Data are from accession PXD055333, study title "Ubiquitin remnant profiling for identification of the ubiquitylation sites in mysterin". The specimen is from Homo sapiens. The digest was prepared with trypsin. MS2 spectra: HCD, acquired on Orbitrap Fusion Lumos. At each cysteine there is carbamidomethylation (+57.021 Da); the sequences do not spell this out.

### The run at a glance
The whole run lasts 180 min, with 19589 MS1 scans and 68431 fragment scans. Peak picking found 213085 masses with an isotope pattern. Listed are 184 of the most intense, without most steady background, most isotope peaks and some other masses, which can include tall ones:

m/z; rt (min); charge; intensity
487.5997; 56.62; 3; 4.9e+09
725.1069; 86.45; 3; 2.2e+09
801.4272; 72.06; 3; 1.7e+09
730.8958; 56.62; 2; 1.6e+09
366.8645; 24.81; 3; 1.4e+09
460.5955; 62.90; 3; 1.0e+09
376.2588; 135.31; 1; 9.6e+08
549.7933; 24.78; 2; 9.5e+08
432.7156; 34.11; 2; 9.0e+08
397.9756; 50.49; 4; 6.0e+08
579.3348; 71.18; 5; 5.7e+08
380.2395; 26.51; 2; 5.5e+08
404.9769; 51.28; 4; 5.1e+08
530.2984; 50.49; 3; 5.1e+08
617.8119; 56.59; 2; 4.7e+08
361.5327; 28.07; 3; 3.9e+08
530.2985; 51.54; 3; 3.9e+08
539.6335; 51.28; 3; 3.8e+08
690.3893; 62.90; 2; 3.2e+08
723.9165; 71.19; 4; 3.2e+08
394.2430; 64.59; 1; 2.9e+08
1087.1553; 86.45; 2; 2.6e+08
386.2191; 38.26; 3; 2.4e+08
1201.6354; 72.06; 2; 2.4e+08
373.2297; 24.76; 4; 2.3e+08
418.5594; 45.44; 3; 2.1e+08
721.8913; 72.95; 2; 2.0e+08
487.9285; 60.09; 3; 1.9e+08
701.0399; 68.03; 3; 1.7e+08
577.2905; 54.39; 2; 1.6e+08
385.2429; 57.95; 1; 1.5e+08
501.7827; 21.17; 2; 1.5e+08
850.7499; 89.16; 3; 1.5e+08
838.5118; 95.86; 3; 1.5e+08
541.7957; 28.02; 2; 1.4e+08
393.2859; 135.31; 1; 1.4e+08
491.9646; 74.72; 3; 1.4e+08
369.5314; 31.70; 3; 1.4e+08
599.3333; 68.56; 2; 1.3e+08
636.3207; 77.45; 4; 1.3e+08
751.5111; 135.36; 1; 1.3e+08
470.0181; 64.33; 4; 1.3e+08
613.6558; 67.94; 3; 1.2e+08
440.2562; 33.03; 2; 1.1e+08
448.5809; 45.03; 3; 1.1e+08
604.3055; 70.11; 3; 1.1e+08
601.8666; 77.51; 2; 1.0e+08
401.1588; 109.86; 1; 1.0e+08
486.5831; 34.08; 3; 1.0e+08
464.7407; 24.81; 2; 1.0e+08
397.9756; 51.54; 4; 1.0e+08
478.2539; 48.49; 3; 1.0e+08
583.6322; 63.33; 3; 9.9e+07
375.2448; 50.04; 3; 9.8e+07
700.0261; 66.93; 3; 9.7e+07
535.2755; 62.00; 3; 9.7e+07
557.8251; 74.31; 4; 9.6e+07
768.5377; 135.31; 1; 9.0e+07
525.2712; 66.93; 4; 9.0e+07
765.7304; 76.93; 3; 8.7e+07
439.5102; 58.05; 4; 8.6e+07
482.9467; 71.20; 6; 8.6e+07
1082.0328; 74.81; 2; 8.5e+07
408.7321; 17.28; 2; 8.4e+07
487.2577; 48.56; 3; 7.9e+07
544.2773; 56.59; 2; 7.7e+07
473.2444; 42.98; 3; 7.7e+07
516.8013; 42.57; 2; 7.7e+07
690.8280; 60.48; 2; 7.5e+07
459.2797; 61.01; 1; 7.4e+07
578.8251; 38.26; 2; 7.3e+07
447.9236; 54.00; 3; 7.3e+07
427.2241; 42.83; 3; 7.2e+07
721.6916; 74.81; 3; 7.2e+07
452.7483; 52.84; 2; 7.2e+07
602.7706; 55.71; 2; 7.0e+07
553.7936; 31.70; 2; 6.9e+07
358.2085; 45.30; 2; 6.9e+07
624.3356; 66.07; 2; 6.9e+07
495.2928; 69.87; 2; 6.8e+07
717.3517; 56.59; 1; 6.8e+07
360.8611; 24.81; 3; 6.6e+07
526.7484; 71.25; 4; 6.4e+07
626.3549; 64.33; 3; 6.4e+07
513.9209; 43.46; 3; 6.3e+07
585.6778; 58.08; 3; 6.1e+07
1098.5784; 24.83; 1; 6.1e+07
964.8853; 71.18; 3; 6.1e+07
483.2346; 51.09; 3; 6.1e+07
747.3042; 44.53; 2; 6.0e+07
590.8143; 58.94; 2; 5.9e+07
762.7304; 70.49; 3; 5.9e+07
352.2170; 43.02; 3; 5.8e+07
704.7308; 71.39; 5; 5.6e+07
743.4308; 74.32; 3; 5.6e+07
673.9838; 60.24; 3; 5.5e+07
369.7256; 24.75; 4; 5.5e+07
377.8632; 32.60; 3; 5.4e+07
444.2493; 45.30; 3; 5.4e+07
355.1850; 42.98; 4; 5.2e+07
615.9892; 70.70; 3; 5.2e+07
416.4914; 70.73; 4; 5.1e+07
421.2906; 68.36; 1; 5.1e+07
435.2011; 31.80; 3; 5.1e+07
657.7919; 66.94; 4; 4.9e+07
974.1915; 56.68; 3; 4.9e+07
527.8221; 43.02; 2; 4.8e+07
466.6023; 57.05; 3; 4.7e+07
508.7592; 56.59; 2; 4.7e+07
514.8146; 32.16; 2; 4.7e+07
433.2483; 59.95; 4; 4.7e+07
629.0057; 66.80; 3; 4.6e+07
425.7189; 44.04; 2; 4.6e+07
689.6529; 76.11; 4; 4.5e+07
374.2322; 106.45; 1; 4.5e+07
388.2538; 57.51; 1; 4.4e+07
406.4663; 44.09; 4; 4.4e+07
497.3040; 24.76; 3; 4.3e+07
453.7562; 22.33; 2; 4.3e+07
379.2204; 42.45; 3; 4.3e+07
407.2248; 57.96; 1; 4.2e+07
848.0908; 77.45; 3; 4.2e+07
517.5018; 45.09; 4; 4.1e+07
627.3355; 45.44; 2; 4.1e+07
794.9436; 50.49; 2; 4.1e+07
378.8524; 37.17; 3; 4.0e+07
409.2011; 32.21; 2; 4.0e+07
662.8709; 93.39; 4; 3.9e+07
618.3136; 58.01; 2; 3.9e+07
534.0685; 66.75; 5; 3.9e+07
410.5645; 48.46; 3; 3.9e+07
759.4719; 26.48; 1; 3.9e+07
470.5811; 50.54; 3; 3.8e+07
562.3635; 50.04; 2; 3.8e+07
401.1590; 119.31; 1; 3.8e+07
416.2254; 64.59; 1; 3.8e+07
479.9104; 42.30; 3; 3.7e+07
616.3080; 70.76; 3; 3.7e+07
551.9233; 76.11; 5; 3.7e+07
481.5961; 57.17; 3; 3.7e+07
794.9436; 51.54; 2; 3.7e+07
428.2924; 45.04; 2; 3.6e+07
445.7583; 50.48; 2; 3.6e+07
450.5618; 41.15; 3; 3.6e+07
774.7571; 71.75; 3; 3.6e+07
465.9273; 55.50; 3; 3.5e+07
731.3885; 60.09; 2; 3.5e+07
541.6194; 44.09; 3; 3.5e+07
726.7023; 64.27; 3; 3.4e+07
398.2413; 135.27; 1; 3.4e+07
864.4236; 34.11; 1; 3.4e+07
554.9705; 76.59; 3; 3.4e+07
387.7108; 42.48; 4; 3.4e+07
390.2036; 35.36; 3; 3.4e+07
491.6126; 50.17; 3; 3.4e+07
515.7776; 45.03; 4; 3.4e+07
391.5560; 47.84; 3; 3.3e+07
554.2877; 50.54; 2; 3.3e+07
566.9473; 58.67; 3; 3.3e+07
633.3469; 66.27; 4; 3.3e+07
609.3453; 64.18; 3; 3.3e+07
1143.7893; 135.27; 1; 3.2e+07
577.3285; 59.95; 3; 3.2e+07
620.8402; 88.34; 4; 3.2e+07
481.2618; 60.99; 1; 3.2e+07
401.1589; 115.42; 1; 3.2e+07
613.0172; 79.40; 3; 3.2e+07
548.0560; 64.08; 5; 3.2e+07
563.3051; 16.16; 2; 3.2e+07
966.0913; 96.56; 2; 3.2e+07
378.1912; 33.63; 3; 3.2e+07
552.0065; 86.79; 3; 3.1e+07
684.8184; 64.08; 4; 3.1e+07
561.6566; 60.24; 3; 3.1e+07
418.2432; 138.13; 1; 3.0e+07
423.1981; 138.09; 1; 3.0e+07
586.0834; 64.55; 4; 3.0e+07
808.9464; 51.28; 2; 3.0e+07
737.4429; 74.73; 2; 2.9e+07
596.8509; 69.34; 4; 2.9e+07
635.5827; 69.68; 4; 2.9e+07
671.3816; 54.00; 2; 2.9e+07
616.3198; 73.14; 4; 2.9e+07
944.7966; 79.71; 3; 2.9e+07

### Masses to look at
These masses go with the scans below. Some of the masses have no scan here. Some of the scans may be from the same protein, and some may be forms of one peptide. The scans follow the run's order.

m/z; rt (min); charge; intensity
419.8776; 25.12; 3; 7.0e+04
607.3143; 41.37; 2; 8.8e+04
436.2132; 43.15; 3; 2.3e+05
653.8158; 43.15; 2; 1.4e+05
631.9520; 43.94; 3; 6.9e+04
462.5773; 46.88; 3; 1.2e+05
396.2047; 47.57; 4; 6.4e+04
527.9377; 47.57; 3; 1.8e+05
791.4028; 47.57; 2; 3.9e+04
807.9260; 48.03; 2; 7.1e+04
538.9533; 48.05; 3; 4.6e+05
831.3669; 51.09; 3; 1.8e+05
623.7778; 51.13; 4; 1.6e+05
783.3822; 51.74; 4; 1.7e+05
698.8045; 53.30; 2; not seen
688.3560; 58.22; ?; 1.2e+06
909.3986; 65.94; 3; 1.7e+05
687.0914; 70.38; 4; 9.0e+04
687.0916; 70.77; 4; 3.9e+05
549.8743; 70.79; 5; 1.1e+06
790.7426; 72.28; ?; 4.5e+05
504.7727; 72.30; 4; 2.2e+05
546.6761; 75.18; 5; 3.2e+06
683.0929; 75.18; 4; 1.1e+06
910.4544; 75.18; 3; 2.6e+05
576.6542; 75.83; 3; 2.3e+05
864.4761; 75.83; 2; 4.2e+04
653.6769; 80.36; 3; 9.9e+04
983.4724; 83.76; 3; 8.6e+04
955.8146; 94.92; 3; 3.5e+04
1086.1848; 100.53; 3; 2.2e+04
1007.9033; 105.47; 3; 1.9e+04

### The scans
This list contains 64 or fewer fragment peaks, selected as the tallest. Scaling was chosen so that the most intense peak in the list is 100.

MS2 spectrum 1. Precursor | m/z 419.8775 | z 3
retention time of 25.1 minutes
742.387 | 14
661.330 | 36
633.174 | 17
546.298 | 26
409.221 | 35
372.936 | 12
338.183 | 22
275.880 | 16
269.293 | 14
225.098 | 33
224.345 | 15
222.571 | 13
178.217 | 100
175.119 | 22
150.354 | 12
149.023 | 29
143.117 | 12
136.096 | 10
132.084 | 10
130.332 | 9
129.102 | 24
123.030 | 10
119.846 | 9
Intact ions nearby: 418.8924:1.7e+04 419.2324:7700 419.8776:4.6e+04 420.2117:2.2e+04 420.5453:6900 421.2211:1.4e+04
Best candidate: HSLASTDEK[GG]R [99%]
Protein: Prolow-density lipoprotein receptor-related protein 1 (LRP1, Q07954)
Peak assignments: y1 (175.119), b2 (225.098), b3 (338.183), b4 (409.221), y3 (546.298), y4 (661.330)

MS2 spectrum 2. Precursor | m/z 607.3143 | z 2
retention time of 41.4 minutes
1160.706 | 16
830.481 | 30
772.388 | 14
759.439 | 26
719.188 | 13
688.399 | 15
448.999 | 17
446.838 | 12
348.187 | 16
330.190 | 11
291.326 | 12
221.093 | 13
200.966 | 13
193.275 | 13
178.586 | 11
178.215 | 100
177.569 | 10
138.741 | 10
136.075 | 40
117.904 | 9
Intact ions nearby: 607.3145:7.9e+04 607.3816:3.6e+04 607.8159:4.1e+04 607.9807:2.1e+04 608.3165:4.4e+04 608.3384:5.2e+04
Best candidate: GYYAAVEAK[GG]K [75%]; or GYYAAVEAKK[GG] [15%]
These differ only in where the modification sits.
Protein: Superkiller complex protein 2 (SKIC2, Q15477)
Peak assignments, taking the likeliest candidate: imm Y (136.075), b2 (221.093), y5 (688.399), y6 (759.439), y7 (830.481)

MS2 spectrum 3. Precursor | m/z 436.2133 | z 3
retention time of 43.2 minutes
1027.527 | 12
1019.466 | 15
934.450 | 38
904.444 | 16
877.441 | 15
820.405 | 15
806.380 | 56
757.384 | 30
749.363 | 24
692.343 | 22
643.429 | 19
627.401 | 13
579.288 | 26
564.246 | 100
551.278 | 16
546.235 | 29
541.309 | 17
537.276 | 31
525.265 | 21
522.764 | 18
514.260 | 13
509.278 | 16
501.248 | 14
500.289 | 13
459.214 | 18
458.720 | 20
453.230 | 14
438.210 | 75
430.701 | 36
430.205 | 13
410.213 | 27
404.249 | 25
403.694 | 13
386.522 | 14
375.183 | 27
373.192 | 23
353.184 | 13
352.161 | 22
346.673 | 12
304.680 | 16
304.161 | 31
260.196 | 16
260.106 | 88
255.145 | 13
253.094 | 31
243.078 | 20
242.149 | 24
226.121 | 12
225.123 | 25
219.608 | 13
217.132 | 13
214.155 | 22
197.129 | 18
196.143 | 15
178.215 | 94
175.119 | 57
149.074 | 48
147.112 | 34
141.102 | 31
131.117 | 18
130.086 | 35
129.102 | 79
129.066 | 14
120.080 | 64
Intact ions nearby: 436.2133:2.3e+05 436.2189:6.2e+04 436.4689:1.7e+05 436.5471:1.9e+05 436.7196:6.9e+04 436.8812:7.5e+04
Best candidate: MQIQK[GG]EMER [99%]
Protein: Superkiller complex protein 2 (SKIC2, Q15477)
Peak assignments: y1 (175.119), b2-NH3 (243.078), b2 (260.106), y2 (304.161), b3 (373.192), y5^2 (403.694), prec-H2O^3 (430.205), y6-H2O^2 (458.720), y6-NH3^2 (459.214), b4 (501.248), y4-H2O (546.235), y4 (564.246), y8-H2O^2 (579.288), y5 (806.380), y6 (934.450)

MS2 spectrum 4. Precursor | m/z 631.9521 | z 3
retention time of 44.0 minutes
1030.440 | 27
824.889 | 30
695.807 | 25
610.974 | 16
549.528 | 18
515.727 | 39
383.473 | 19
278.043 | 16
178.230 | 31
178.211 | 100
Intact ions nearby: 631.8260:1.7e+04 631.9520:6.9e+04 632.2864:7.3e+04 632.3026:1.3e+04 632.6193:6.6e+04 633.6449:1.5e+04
Best candidate: MNK[GG]QTFPEHCSLCK [60%]
Protein: General transcription factor 3C polypeptide 4 (GTF3C4, Q9UKN8), if the peptide is right
Peak assignments: y8^2 (515.727), y12^2 (824.889), y8 (1030.440)

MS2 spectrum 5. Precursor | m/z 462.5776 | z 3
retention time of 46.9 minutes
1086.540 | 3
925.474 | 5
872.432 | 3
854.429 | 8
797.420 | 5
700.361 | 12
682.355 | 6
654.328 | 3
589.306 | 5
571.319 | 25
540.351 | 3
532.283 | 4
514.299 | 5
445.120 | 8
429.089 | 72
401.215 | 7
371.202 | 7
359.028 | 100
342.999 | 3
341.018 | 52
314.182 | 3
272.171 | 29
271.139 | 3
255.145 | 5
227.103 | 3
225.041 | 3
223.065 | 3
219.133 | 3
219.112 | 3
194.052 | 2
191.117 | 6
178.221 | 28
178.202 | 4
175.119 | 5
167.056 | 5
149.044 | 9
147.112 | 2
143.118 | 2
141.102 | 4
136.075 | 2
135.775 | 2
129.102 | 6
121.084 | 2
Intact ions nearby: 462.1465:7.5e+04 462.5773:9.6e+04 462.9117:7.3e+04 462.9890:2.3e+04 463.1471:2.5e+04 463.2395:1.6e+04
Best candidate: FAK[GG]AGPEGIEPR [99%]
Protein: Unhealthy ribosome biogenesis protein 2 homolog (URB2, Q14146)
Peak assignments: y1 (175.119), a2 (191.117), b2 (219.112), y2-NH3 (255.145), y2 (272.171), int K[GG]AG (371.202), y3 (401.215), y4 (514.299), b4 (532.283), y5 (571.319), b5 (589.306), y6-H2O (682.355), y6 (700.361), y7 (797.420), y8 (854.429), b8 (872.432), y9 (925.474)

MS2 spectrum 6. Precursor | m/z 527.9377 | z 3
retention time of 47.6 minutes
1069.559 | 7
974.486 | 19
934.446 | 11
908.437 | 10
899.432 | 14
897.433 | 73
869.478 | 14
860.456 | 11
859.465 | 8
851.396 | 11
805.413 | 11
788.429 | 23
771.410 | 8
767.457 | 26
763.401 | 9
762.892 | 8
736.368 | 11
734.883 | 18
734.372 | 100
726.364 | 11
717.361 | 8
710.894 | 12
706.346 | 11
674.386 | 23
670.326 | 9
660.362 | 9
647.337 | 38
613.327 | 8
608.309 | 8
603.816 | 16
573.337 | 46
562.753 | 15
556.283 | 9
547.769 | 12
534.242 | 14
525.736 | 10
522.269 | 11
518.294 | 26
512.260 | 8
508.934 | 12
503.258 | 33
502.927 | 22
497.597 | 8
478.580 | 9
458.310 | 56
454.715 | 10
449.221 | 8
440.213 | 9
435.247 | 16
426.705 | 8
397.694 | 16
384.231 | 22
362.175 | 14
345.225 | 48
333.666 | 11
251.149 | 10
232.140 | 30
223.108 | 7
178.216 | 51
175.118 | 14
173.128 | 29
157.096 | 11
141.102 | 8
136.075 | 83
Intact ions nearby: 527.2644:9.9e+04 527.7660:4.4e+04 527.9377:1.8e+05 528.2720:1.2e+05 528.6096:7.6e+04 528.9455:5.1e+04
Best candidate: K[GG]DLHDANTDLIGR [99%]
Protein: Monocarboxylate transporter 1 (SLC16A1, P53985)
Peak assignments: y1 (175.118), y2 (232.140), y3 (345.225), b5^2 (362.175), b6^2 (397.694), b7^2 (454.715), y4 (458.310), prec-NH3^3 (522.269), y10-NH3^2 (547.769), y10^2 (556.283), b9^2 (562.753), y5 (573.337), y11-H2O^2 (603.816), y6 (674.386), y7-NH3 (771.410), y7 (788.429), y8 (859.465), y9 (974.486)

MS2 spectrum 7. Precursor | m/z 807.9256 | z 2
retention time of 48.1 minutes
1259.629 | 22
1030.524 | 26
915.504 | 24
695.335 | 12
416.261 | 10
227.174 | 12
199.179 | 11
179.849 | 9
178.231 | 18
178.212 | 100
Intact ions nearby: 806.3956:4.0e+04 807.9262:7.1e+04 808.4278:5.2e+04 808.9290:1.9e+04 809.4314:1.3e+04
Best candidate: LLETQDGAEK[GG]QLR [90%]
Protein: Kinetochore protein Spc24 (SPC24, Q8NBT2)
Peak assignments: a2 (199.179), b2 (227.174), y3 (416.261), y7 (915.504), y8 (1030.524), y10 (1259.629)

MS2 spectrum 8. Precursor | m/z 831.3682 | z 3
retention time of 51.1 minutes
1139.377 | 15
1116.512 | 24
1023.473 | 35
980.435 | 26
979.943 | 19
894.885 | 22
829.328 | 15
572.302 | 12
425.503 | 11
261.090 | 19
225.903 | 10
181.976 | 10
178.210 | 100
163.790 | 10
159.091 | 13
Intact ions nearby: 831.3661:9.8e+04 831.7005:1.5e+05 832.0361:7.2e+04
Best candidate: MEWSGICTTQQVK[GG]HNNECR [90%]
Protein: General transcription factor 3C polypeptide 4 (GTF3C4, Q9UKN8)
Peak assignments: imm W (159.091), b2 (261.090), y6 (829.328), y13^2 (894.885), y15^2 (979.943), y16^2 (1023.473), y17^2 (1116.512)

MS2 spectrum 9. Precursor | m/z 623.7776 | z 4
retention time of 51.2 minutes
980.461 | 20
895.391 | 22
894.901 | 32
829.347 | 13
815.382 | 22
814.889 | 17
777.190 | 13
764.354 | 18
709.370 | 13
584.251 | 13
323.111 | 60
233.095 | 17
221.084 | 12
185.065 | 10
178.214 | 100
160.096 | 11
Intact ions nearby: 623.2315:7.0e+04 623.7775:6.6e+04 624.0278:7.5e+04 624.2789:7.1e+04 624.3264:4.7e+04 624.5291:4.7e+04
Best candidate: MEWSGICTTQQVK[GG]HNNECR [60%]
Protein: General transcription factor 3C polypeptide 4 (GTF3C4, Q9UKN8), if the peptide is right
Peak assignments: a2 (233.095), y11^2 (764.354), y12^2 (814.889), y6 (829.347), y13^2 (894.901)

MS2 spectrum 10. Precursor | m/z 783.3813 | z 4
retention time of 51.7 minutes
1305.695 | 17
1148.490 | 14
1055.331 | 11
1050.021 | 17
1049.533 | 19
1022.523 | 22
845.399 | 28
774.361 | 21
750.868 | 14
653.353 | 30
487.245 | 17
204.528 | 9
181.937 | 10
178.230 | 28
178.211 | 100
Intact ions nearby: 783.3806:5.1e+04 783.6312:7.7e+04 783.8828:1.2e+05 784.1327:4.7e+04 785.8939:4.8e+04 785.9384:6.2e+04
Best candidate: ESKEEETSIDVAGKPNEVTK[GG]AAESPDQK [40%]; or ESKEEETSIDVAGK[GG]PNEVTKAAESPDQK [15%]
These differ only in where the modification sits.
Protein: Monocarboxylate transporter 1 (SLC16A1, P53985), if the peptide is right
Peak assignments, taking the likeliest candidate: y4 (487.245), y7 (774.361), y8 (845.399), y19^2 (1049.533), b10 (1148.490)

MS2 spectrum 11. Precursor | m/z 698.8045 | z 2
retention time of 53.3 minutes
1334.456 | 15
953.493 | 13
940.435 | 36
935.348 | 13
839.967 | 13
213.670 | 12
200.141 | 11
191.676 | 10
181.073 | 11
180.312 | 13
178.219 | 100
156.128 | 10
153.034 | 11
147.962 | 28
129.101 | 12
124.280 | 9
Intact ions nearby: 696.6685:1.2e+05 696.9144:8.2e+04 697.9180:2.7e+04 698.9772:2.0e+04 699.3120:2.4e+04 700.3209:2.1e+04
Best candidate: KSVGGDSDTEDMR [35%]
Protein: Protein TASOR (TASOR, Q9UK61), if the peptide is right
Peak assignments: nothing assigned

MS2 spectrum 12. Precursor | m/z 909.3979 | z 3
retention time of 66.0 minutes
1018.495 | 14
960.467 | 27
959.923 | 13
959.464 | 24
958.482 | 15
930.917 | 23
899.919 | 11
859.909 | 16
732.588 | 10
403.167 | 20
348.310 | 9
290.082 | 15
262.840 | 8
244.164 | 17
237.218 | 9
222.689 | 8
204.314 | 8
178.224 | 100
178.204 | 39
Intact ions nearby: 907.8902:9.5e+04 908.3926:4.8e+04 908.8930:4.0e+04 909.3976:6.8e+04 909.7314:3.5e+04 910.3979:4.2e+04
Best candidate: unassigned

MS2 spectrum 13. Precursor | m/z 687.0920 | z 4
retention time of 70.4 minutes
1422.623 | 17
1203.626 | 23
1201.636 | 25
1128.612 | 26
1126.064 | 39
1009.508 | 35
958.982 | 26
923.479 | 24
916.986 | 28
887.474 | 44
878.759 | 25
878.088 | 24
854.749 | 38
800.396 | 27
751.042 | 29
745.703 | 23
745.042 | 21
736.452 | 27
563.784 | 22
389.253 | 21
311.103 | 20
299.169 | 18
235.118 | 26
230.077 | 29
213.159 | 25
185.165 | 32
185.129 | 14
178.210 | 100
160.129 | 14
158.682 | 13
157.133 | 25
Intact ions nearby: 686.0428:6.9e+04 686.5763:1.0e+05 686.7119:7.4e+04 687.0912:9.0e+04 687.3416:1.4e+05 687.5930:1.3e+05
Best candidate: LAYM[Oxidation]PHTFFIGDHANMFPHLK[GG]K [80%]
Protein: UDP-N-acetylglucosamine--peptide N-acetylglucosaminyltransferase 110 kDa subunit (OGT, O15294), if the peptide is right
Peak assignments: a2 (157.133), b2 (185.129), y2 (389.253), y5 (736.452), y18^3 (751.042), y21^3 (878.088), y18^2 (1126.064), y8 (1128.612)

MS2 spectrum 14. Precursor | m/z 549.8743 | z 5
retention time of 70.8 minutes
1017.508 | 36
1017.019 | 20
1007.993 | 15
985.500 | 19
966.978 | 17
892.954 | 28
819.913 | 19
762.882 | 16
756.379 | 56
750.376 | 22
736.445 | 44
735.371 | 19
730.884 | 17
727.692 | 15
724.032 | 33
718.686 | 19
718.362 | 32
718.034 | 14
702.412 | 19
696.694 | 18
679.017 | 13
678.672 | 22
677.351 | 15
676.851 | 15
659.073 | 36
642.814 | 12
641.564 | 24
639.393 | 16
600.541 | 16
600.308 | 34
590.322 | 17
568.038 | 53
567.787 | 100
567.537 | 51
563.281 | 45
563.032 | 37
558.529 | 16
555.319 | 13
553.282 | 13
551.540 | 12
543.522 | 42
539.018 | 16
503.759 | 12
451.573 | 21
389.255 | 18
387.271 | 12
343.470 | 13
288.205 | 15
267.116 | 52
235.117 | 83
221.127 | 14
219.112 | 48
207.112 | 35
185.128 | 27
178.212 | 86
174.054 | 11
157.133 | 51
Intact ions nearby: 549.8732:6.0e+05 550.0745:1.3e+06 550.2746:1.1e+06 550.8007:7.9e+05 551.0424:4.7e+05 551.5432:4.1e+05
Best candidate: LAYMPHTFFIGDHANM[Oxidation]FPHLK[GG]K [85%]
Protein: UDP-N-acetylglucosamine--peptide N-acetylglucosaminyltransferase 110 kDa subunit (OGT, O15294)
Peak assignments: a2 (157.133), b2 (185.128), y2 (389.255), y10^3 (451.573), y4 (639.393), y10^2 (676.851), y10^2 iso1 (677.351), y17^3 (724.032), y5 (736.445), y18^3 (756.379), y12^2 (762.882), y14^2 (892.954), y16-H2O^2 (1007.993), y16^2 (1017.019)

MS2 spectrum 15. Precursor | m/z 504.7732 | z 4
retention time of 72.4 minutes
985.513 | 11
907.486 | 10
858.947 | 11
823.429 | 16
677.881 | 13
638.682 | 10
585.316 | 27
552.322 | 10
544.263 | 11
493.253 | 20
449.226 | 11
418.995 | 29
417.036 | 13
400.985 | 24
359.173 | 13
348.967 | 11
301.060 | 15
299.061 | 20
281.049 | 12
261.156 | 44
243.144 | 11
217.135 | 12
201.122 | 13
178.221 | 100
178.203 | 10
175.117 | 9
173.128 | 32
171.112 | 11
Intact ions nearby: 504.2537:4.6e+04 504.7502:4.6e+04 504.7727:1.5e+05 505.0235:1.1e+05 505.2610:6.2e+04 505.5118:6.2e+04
Best candidate: TVVAEYAIALAQK[GG]HMTR [90%]
Protein: Superkiller complex protein 2 (SKIC2, Q15477)
Peak assignments: a2 (173.128), y1 (175.117), b2 (201.122), y6-NH3^2 (449.226), y7^2 (493.253), y4 (544.263), y9^2 (585.316), y13^2 (823.429), y14^2 (858.947), y7 (985.513)

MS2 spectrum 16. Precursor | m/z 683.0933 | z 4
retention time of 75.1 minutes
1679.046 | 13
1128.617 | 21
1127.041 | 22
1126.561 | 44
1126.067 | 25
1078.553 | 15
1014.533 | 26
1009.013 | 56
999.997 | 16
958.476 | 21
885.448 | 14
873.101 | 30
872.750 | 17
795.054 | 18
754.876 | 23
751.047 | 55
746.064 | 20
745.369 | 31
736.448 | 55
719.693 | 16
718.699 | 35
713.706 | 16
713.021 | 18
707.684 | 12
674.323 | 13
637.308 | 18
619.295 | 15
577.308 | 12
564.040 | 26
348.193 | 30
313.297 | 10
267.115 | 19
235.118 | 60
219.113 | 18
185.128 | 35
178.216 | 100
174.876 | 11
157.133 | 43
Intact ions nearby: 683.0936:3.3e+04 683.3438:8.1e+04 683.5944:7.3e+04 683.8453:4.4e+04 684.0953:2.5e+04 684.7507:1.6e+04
Compared with scan 14, the neutral mass is about 15.99 Da lighter. The peaks in common include scan 14's b2 and y5. Moved by the same mass, divided by the ion's charge: that scan's y12^2 to 754.876, y16^2 to 1009.013, y17^3 to 718.699, y18^3 to 751.047.
Best candidate: LAYMPHTFFIGDHANMFPHLK[GG]K [65%]; or LAYMPHTFFIGDHANMFPHLKK[GG] [20%]
These differ only in where the modification sits.
Protein: UDP-N-acetylglucosamine--peptide N-acetylglucosaminyltransferase 110 kDa subunit (OGT, O15294)
Peak assignments, taking the likeliest candidate: a2 (157.133), b2 (185.128), int PH (235.118), b3 (348.193), y17^3 (718.699), y5 (736.448), y18^3 (751.047), y12^2 (754.876), y21^3 (872.750), y15^2 (958.476), y16-H2O^2 (999.997), y16^2 (1009.013), y18^2 (1126.067), y18^2 iso1 (1126.561), y8 (1128.617)

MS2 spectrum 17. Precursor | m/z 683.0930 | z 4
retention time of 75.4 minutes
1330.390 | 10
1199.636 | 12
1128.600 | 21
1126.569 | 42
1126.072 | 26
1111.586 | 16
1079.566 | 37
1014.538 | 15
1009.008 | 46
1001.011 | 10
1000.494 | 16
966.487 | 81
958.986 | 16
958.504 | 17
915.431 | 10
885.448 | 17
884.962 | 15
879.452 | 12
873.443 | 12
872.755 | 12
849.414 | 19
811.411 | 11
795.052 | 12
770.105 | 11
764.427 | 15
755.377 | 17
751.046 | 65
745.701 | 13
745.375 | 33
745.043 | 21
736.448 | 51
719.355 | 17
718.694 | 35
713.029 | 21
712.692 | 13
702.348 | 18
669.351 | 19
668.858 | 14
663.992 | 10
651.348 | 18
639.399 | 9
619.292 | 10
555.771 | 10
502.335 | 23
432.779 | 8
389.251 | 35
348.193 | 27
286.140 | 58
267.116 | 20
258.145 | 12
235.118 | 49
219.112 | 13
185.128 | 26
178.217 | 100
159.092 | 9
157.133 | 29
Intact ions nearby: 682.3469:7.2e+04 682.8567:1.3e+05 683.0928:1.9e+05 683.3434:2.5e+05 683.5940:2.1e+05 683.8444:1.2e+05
Relative to scan 14, this peptide measures about 15.99 Da lighter. The peaks in common include scan 14's b2, y2, y4 and y5. Shifted by that mass, divided by the ion's charge: that scan's y10^2 to 668.858, y14^2 to 884.962, y16^2 to 1009.008, y17^3 to 718.694, y18^3 to 751.046.
Best candidate: LAYMPHTFFIGDHANMFPHLK[GG]K [85%]; or LAYMPHTFFIGDHANMFPHLKK[GG] [10%]
These differ only in where the modification sits.
Protein: UDP-N-acetylglucosamine--peptide N-acetylglucosaminyltransferase 110 kDa subunit (OGT, O15294)
Peak assignments, taking the likeliest candidate: a2 (157.133), b2 (185.128), int PH (235.118), int IGD (286.140), b3 (348.193), y2 (389.251), y3 (502.335), y4 (639.399), y10^2 (668.858), y17^3 (718.694), y5 (736.448), y18^3 (751.046), y13^2 (811.411), b15-H2O^2 (849.414), y21^3 (872.755), y14^2 (884.962), y15^2 (958.504), y16-NH3^2 (1000.494), y16^2 (1009.008), y7 (1014.538), y8-NH3 (1111.586), y18^2 (1126.072), y18^2 iso1 (1126.569), y8 (1128.600), y9 (1199.636)

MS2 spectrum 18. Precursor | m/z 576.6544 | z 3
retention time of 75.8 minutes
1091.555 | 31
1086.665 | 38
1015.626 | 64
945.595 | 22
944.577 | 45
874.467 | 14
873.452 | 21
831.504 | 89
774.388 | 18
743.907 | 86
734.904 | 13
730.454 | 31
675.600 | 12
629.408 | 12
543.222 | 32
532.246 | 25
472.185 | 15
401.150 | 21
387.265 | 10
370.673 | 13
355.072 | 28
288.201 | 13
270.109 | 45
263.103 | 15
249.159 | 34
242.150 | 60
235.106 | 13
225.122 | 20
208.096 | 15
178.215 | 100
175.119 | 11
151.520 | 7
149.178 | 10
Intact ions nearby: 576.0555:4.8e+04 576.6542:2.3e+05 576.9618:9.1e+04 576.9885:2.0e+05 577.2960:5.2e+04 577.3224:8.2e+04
Best candidate: LQPGDMAAITTK[GG]VLR [99%]
Protein: Superkiller complex protein 2 (SKIC2, Q15477)
Peak assignments: y1 (175.119), b2-NH3 (225.122), b2 (242.150), int PGD (270.109), y2 (288.201), y3 (387.265), int PGDM (401.150), int PGDMA (472.185), int PGDMAA (543.222), y4 (629.408), y5 (730.454), y13-H2O^2 (734.904), y13^2 (743.907), y6 (831.504), y7 (944.577), y8 (1015.626), y9 (1086.665)

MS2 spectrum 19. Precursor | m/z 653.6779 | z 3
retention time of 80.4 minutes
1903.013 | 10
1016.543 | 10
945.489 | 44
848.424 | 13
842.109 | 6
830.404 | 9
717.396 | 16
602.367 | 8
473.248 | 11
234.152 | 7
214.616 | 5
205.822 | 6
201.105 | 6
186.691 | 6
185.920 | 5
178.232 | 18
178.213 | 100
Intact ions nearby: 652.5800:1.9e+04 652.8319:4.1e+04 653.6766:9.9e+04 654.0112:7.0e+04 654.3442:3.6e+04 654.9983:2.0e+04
Best candidate: TGAMK[GG]NLLAPMDTVLNR [90%]
Protein: Unhealthy ribosome biogenesis protein 2 homolog (URB2, Q14146)
Peak assignments: y8^2 (473.248), y5 (602.367), y6 (717.396), y7 (848.424), y8 (945.489), y9 (1016.543)

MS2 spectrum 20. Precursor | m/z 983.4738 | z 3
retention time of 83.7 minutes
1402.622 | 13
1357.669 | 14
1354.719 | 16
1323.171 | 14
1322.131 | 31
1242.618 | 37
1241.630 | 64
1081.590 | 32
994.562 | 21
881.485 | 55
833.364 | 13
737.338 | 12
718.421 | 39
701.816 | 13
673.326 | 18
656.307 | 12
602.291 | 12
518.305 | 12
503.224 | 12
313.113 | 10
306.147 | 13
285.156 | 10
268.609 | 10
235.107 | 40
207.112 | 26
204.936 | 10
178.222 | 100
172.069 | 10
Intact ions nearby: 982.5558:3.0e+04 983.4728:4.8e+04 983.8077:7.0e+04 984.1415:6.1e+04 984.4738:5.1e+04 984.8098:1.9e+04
Best candidate: AYAPSGNFVACGGLDNICSIYSLK[GG]TR [90%]
Protein: Guanine nucleotide-binding protein G(I)/G(S)/G(T) subunit beta-2 (GNB2, P62879)
Peak assignments: a2 (207.112), b2 (235.107), b3 (306.147), int PSGNF (503.224), y3 (518.305), int PSGNFV (602.291), y5 (718.421), y6 (881.485), y7 (994.562), y8 (1081.590), y9 (1241.630), y23^2 (1322.131), y10 (1354.719), y24^2 (1357.669)

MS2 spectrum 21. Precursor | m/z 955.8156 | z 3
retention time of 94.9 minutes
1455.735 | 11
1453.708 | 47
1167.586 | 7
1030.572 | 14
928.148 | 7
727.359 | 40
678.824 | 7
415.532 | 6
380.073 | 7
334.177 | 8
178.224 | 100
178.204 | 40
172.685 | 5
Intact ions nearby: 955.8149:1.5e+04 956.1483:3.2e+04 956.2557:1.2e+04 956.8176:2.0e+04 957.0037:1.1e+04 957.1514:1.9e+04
Best candidate: GYLFLLSPYQMVPPYEYQTAK[GG]SR [60%]
Protein: Protein TASOR (TASOR, Q9UK61), if the peptide is right
Peak assignments: b3 (334.177), y10^2 (678.824), y11^2 (727.359), y11 (1453.708)

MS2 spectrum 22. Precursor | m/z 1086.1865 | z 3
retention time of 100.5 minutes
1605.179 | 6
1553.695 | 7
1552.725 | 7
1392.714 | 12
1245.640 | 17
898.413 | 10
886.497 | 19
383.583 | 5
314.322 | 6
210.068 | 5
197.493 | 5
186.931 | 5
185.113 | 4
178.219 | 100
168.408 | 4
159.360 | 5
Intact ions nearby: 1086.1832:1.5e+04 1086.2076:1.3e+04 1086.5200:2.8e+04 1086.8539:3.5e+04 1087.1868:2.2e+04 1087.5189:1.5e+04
Best candidate: STAGGDSVQICTNPLDTFFPFDPCVLK[GG]R [60%]
Protein: RNA polymerase I-specific transcription initiation factor RRN3 (RRN3, Q9NYV6), if the peptide is right
Peak assignments: y6 (886.497), b10-H2O (898.413), y9 (1245.640), y10 (1392.714)

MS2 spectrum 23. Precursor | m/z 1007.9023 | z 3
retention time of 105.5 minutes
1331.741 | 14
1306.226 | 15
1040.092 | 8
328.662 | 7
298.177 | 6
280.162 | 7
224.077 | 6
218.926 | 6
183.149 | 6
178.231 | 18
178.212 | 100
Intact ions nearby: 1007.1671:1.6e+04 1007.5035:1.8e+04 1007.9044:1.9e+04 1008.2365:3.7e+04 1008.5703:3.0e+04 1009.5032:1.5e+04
Best candidate: LSPLPSLMVVMPLAQIK[GG]QPMTLGTITK [45%]; or LSPLPSLMVVMPLAQIKQPMTLGTITK[GG] [10%]
These differ only in where the modification sits.
Protein: BCAS3 microtubule associated cell migration factor (BCAS3, Q9H6U6), if the peptide is right
Peak assignments, taking the likeliest candidate: b3-H2O (280.162), b3 (298.177), y23^2 (1306.226), y11 (1331.741)

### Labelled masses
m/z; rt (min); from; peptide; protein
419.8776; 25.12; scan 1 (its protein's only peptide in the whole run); HSLASTDEK[GG]R; LRP1 (rests on one peptide)
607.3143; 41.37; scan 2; GYYAAVEAK[GG]K (site uncertain); SKIC2
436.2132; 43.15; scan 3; MQIQK[GG]EMER; SKIC2
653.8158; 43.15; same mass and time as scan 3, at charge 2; MQIQK[GG]EMER; SKIC2
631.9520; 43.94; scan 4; MNK[GG]QTFPEHCSLCK (uncertain); GTF3C4, if the peptide is right
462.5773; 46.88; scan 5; FAK[GG]AGPEGIEPR; URB2
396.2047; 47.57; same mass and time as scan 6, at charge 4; K[GG]DLHDANTDLIGR; SLC16A1
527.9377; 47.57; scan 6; K[GG]DLHDANTDLIGR; SLC16A1
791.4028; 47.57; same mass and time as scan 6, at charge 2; K[GG]DLHDANTDLIGR; SLC16A1
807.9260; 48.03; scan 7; LLETQDGAEK[GG]QLR; SPC24
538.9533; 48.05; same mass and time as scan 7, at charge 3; LLETQDGAEK[GG]QLR; SPC24
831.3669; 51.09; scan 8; MEWSGICTTQQVK[GG]HNNECR; GTF3C4
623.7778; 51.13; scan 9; MEWSGICTTQQVK[GG]HNNECR (uncertain); GTF3C4, if the peptide is right
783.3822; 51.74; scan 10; ESKEEETSIDVAGKPNEVTK[GG]AAESPDQK (only a guess); SLC16A1, if the peptide is right
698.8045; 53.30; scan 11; KSVGGDSDTEDMR (only a guess); TASOR, if the peptide is right
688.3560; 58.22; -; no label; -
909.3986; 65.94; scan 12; no label; -
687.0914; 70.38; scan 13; LAYM[Oxidation]PHTFFIGDHANMFPHLK[GG]K (uncertain); OGT, if the peptide is right
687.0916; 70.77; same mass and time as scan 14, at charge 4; LAYMPHTFFIGDHANM[Oxidation]FPHLK[GG]K; OGT
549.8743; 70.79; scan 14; LAYMPHTFFIGDHANM[Oxidation]FPHLK[GG]K; OGT
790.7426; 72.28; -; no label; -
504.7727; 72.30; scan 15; TVVAEYAIALAQK[GG]HMTR; SKIC2
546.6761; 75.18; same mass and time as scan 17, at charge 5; LAYMPHTFFIGDHANMFPHLK[GG]K (site uncertain); OGT
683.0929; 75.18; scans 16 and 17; LAYMPHTFFIGDHANMFPHLK[GG]K (site uncertain); OGT
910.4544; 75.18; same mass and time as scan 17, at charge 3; LAYMPHTFFIGDHANMFPHLK[GG]K (site uncertain); OGT
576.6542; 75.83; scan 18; LQPGDMAAITTK[GG]VLR; SKIC2
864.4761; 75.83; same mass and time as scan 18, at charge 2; LQPGDMAAITTK[GG]VLR; SKIC2
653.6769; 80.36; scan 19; TGAMK[GG]NLLAPMDTVLNR; URB2
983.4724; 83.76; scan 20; AYAPSGNFVACGGLDNICSIYSLK[GG]TR; GNB2
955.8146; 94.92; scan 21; GYLFLLSPYQMVPPYEYQTAK[GG]SR (uncertain); TASOR, if the peptide is right
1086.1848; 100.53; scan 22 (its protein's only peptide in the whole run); STAGGDSVQICTNPLDTFFPFDPCVLK[GG]R (uncertain); RRN3, if the peptide is right (rests on one peptide)
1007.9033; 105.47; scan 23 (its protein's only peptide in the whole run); LSPLPSLMVVMPLAQIK[GG]QPMTLGTITK (only a guess); BCAS3, if the peptide is right (rests on one peptide)

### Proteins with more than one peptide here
- Scans 2, 3, 15 and 18: 4 peptides of Superkiller complex protein 2 (SKIC2, Q15477). These scans cover residues 339-355, 517-526, 920-934 and 1031-1039 of its 1246 residues.
- Scans 5 and 19: 2 peptides of Unhealthy ribosome biogenesis protein 2 homolog (URB2, Q14146). These scans cover residues 268-284 and 856-867 of its 1524 residues.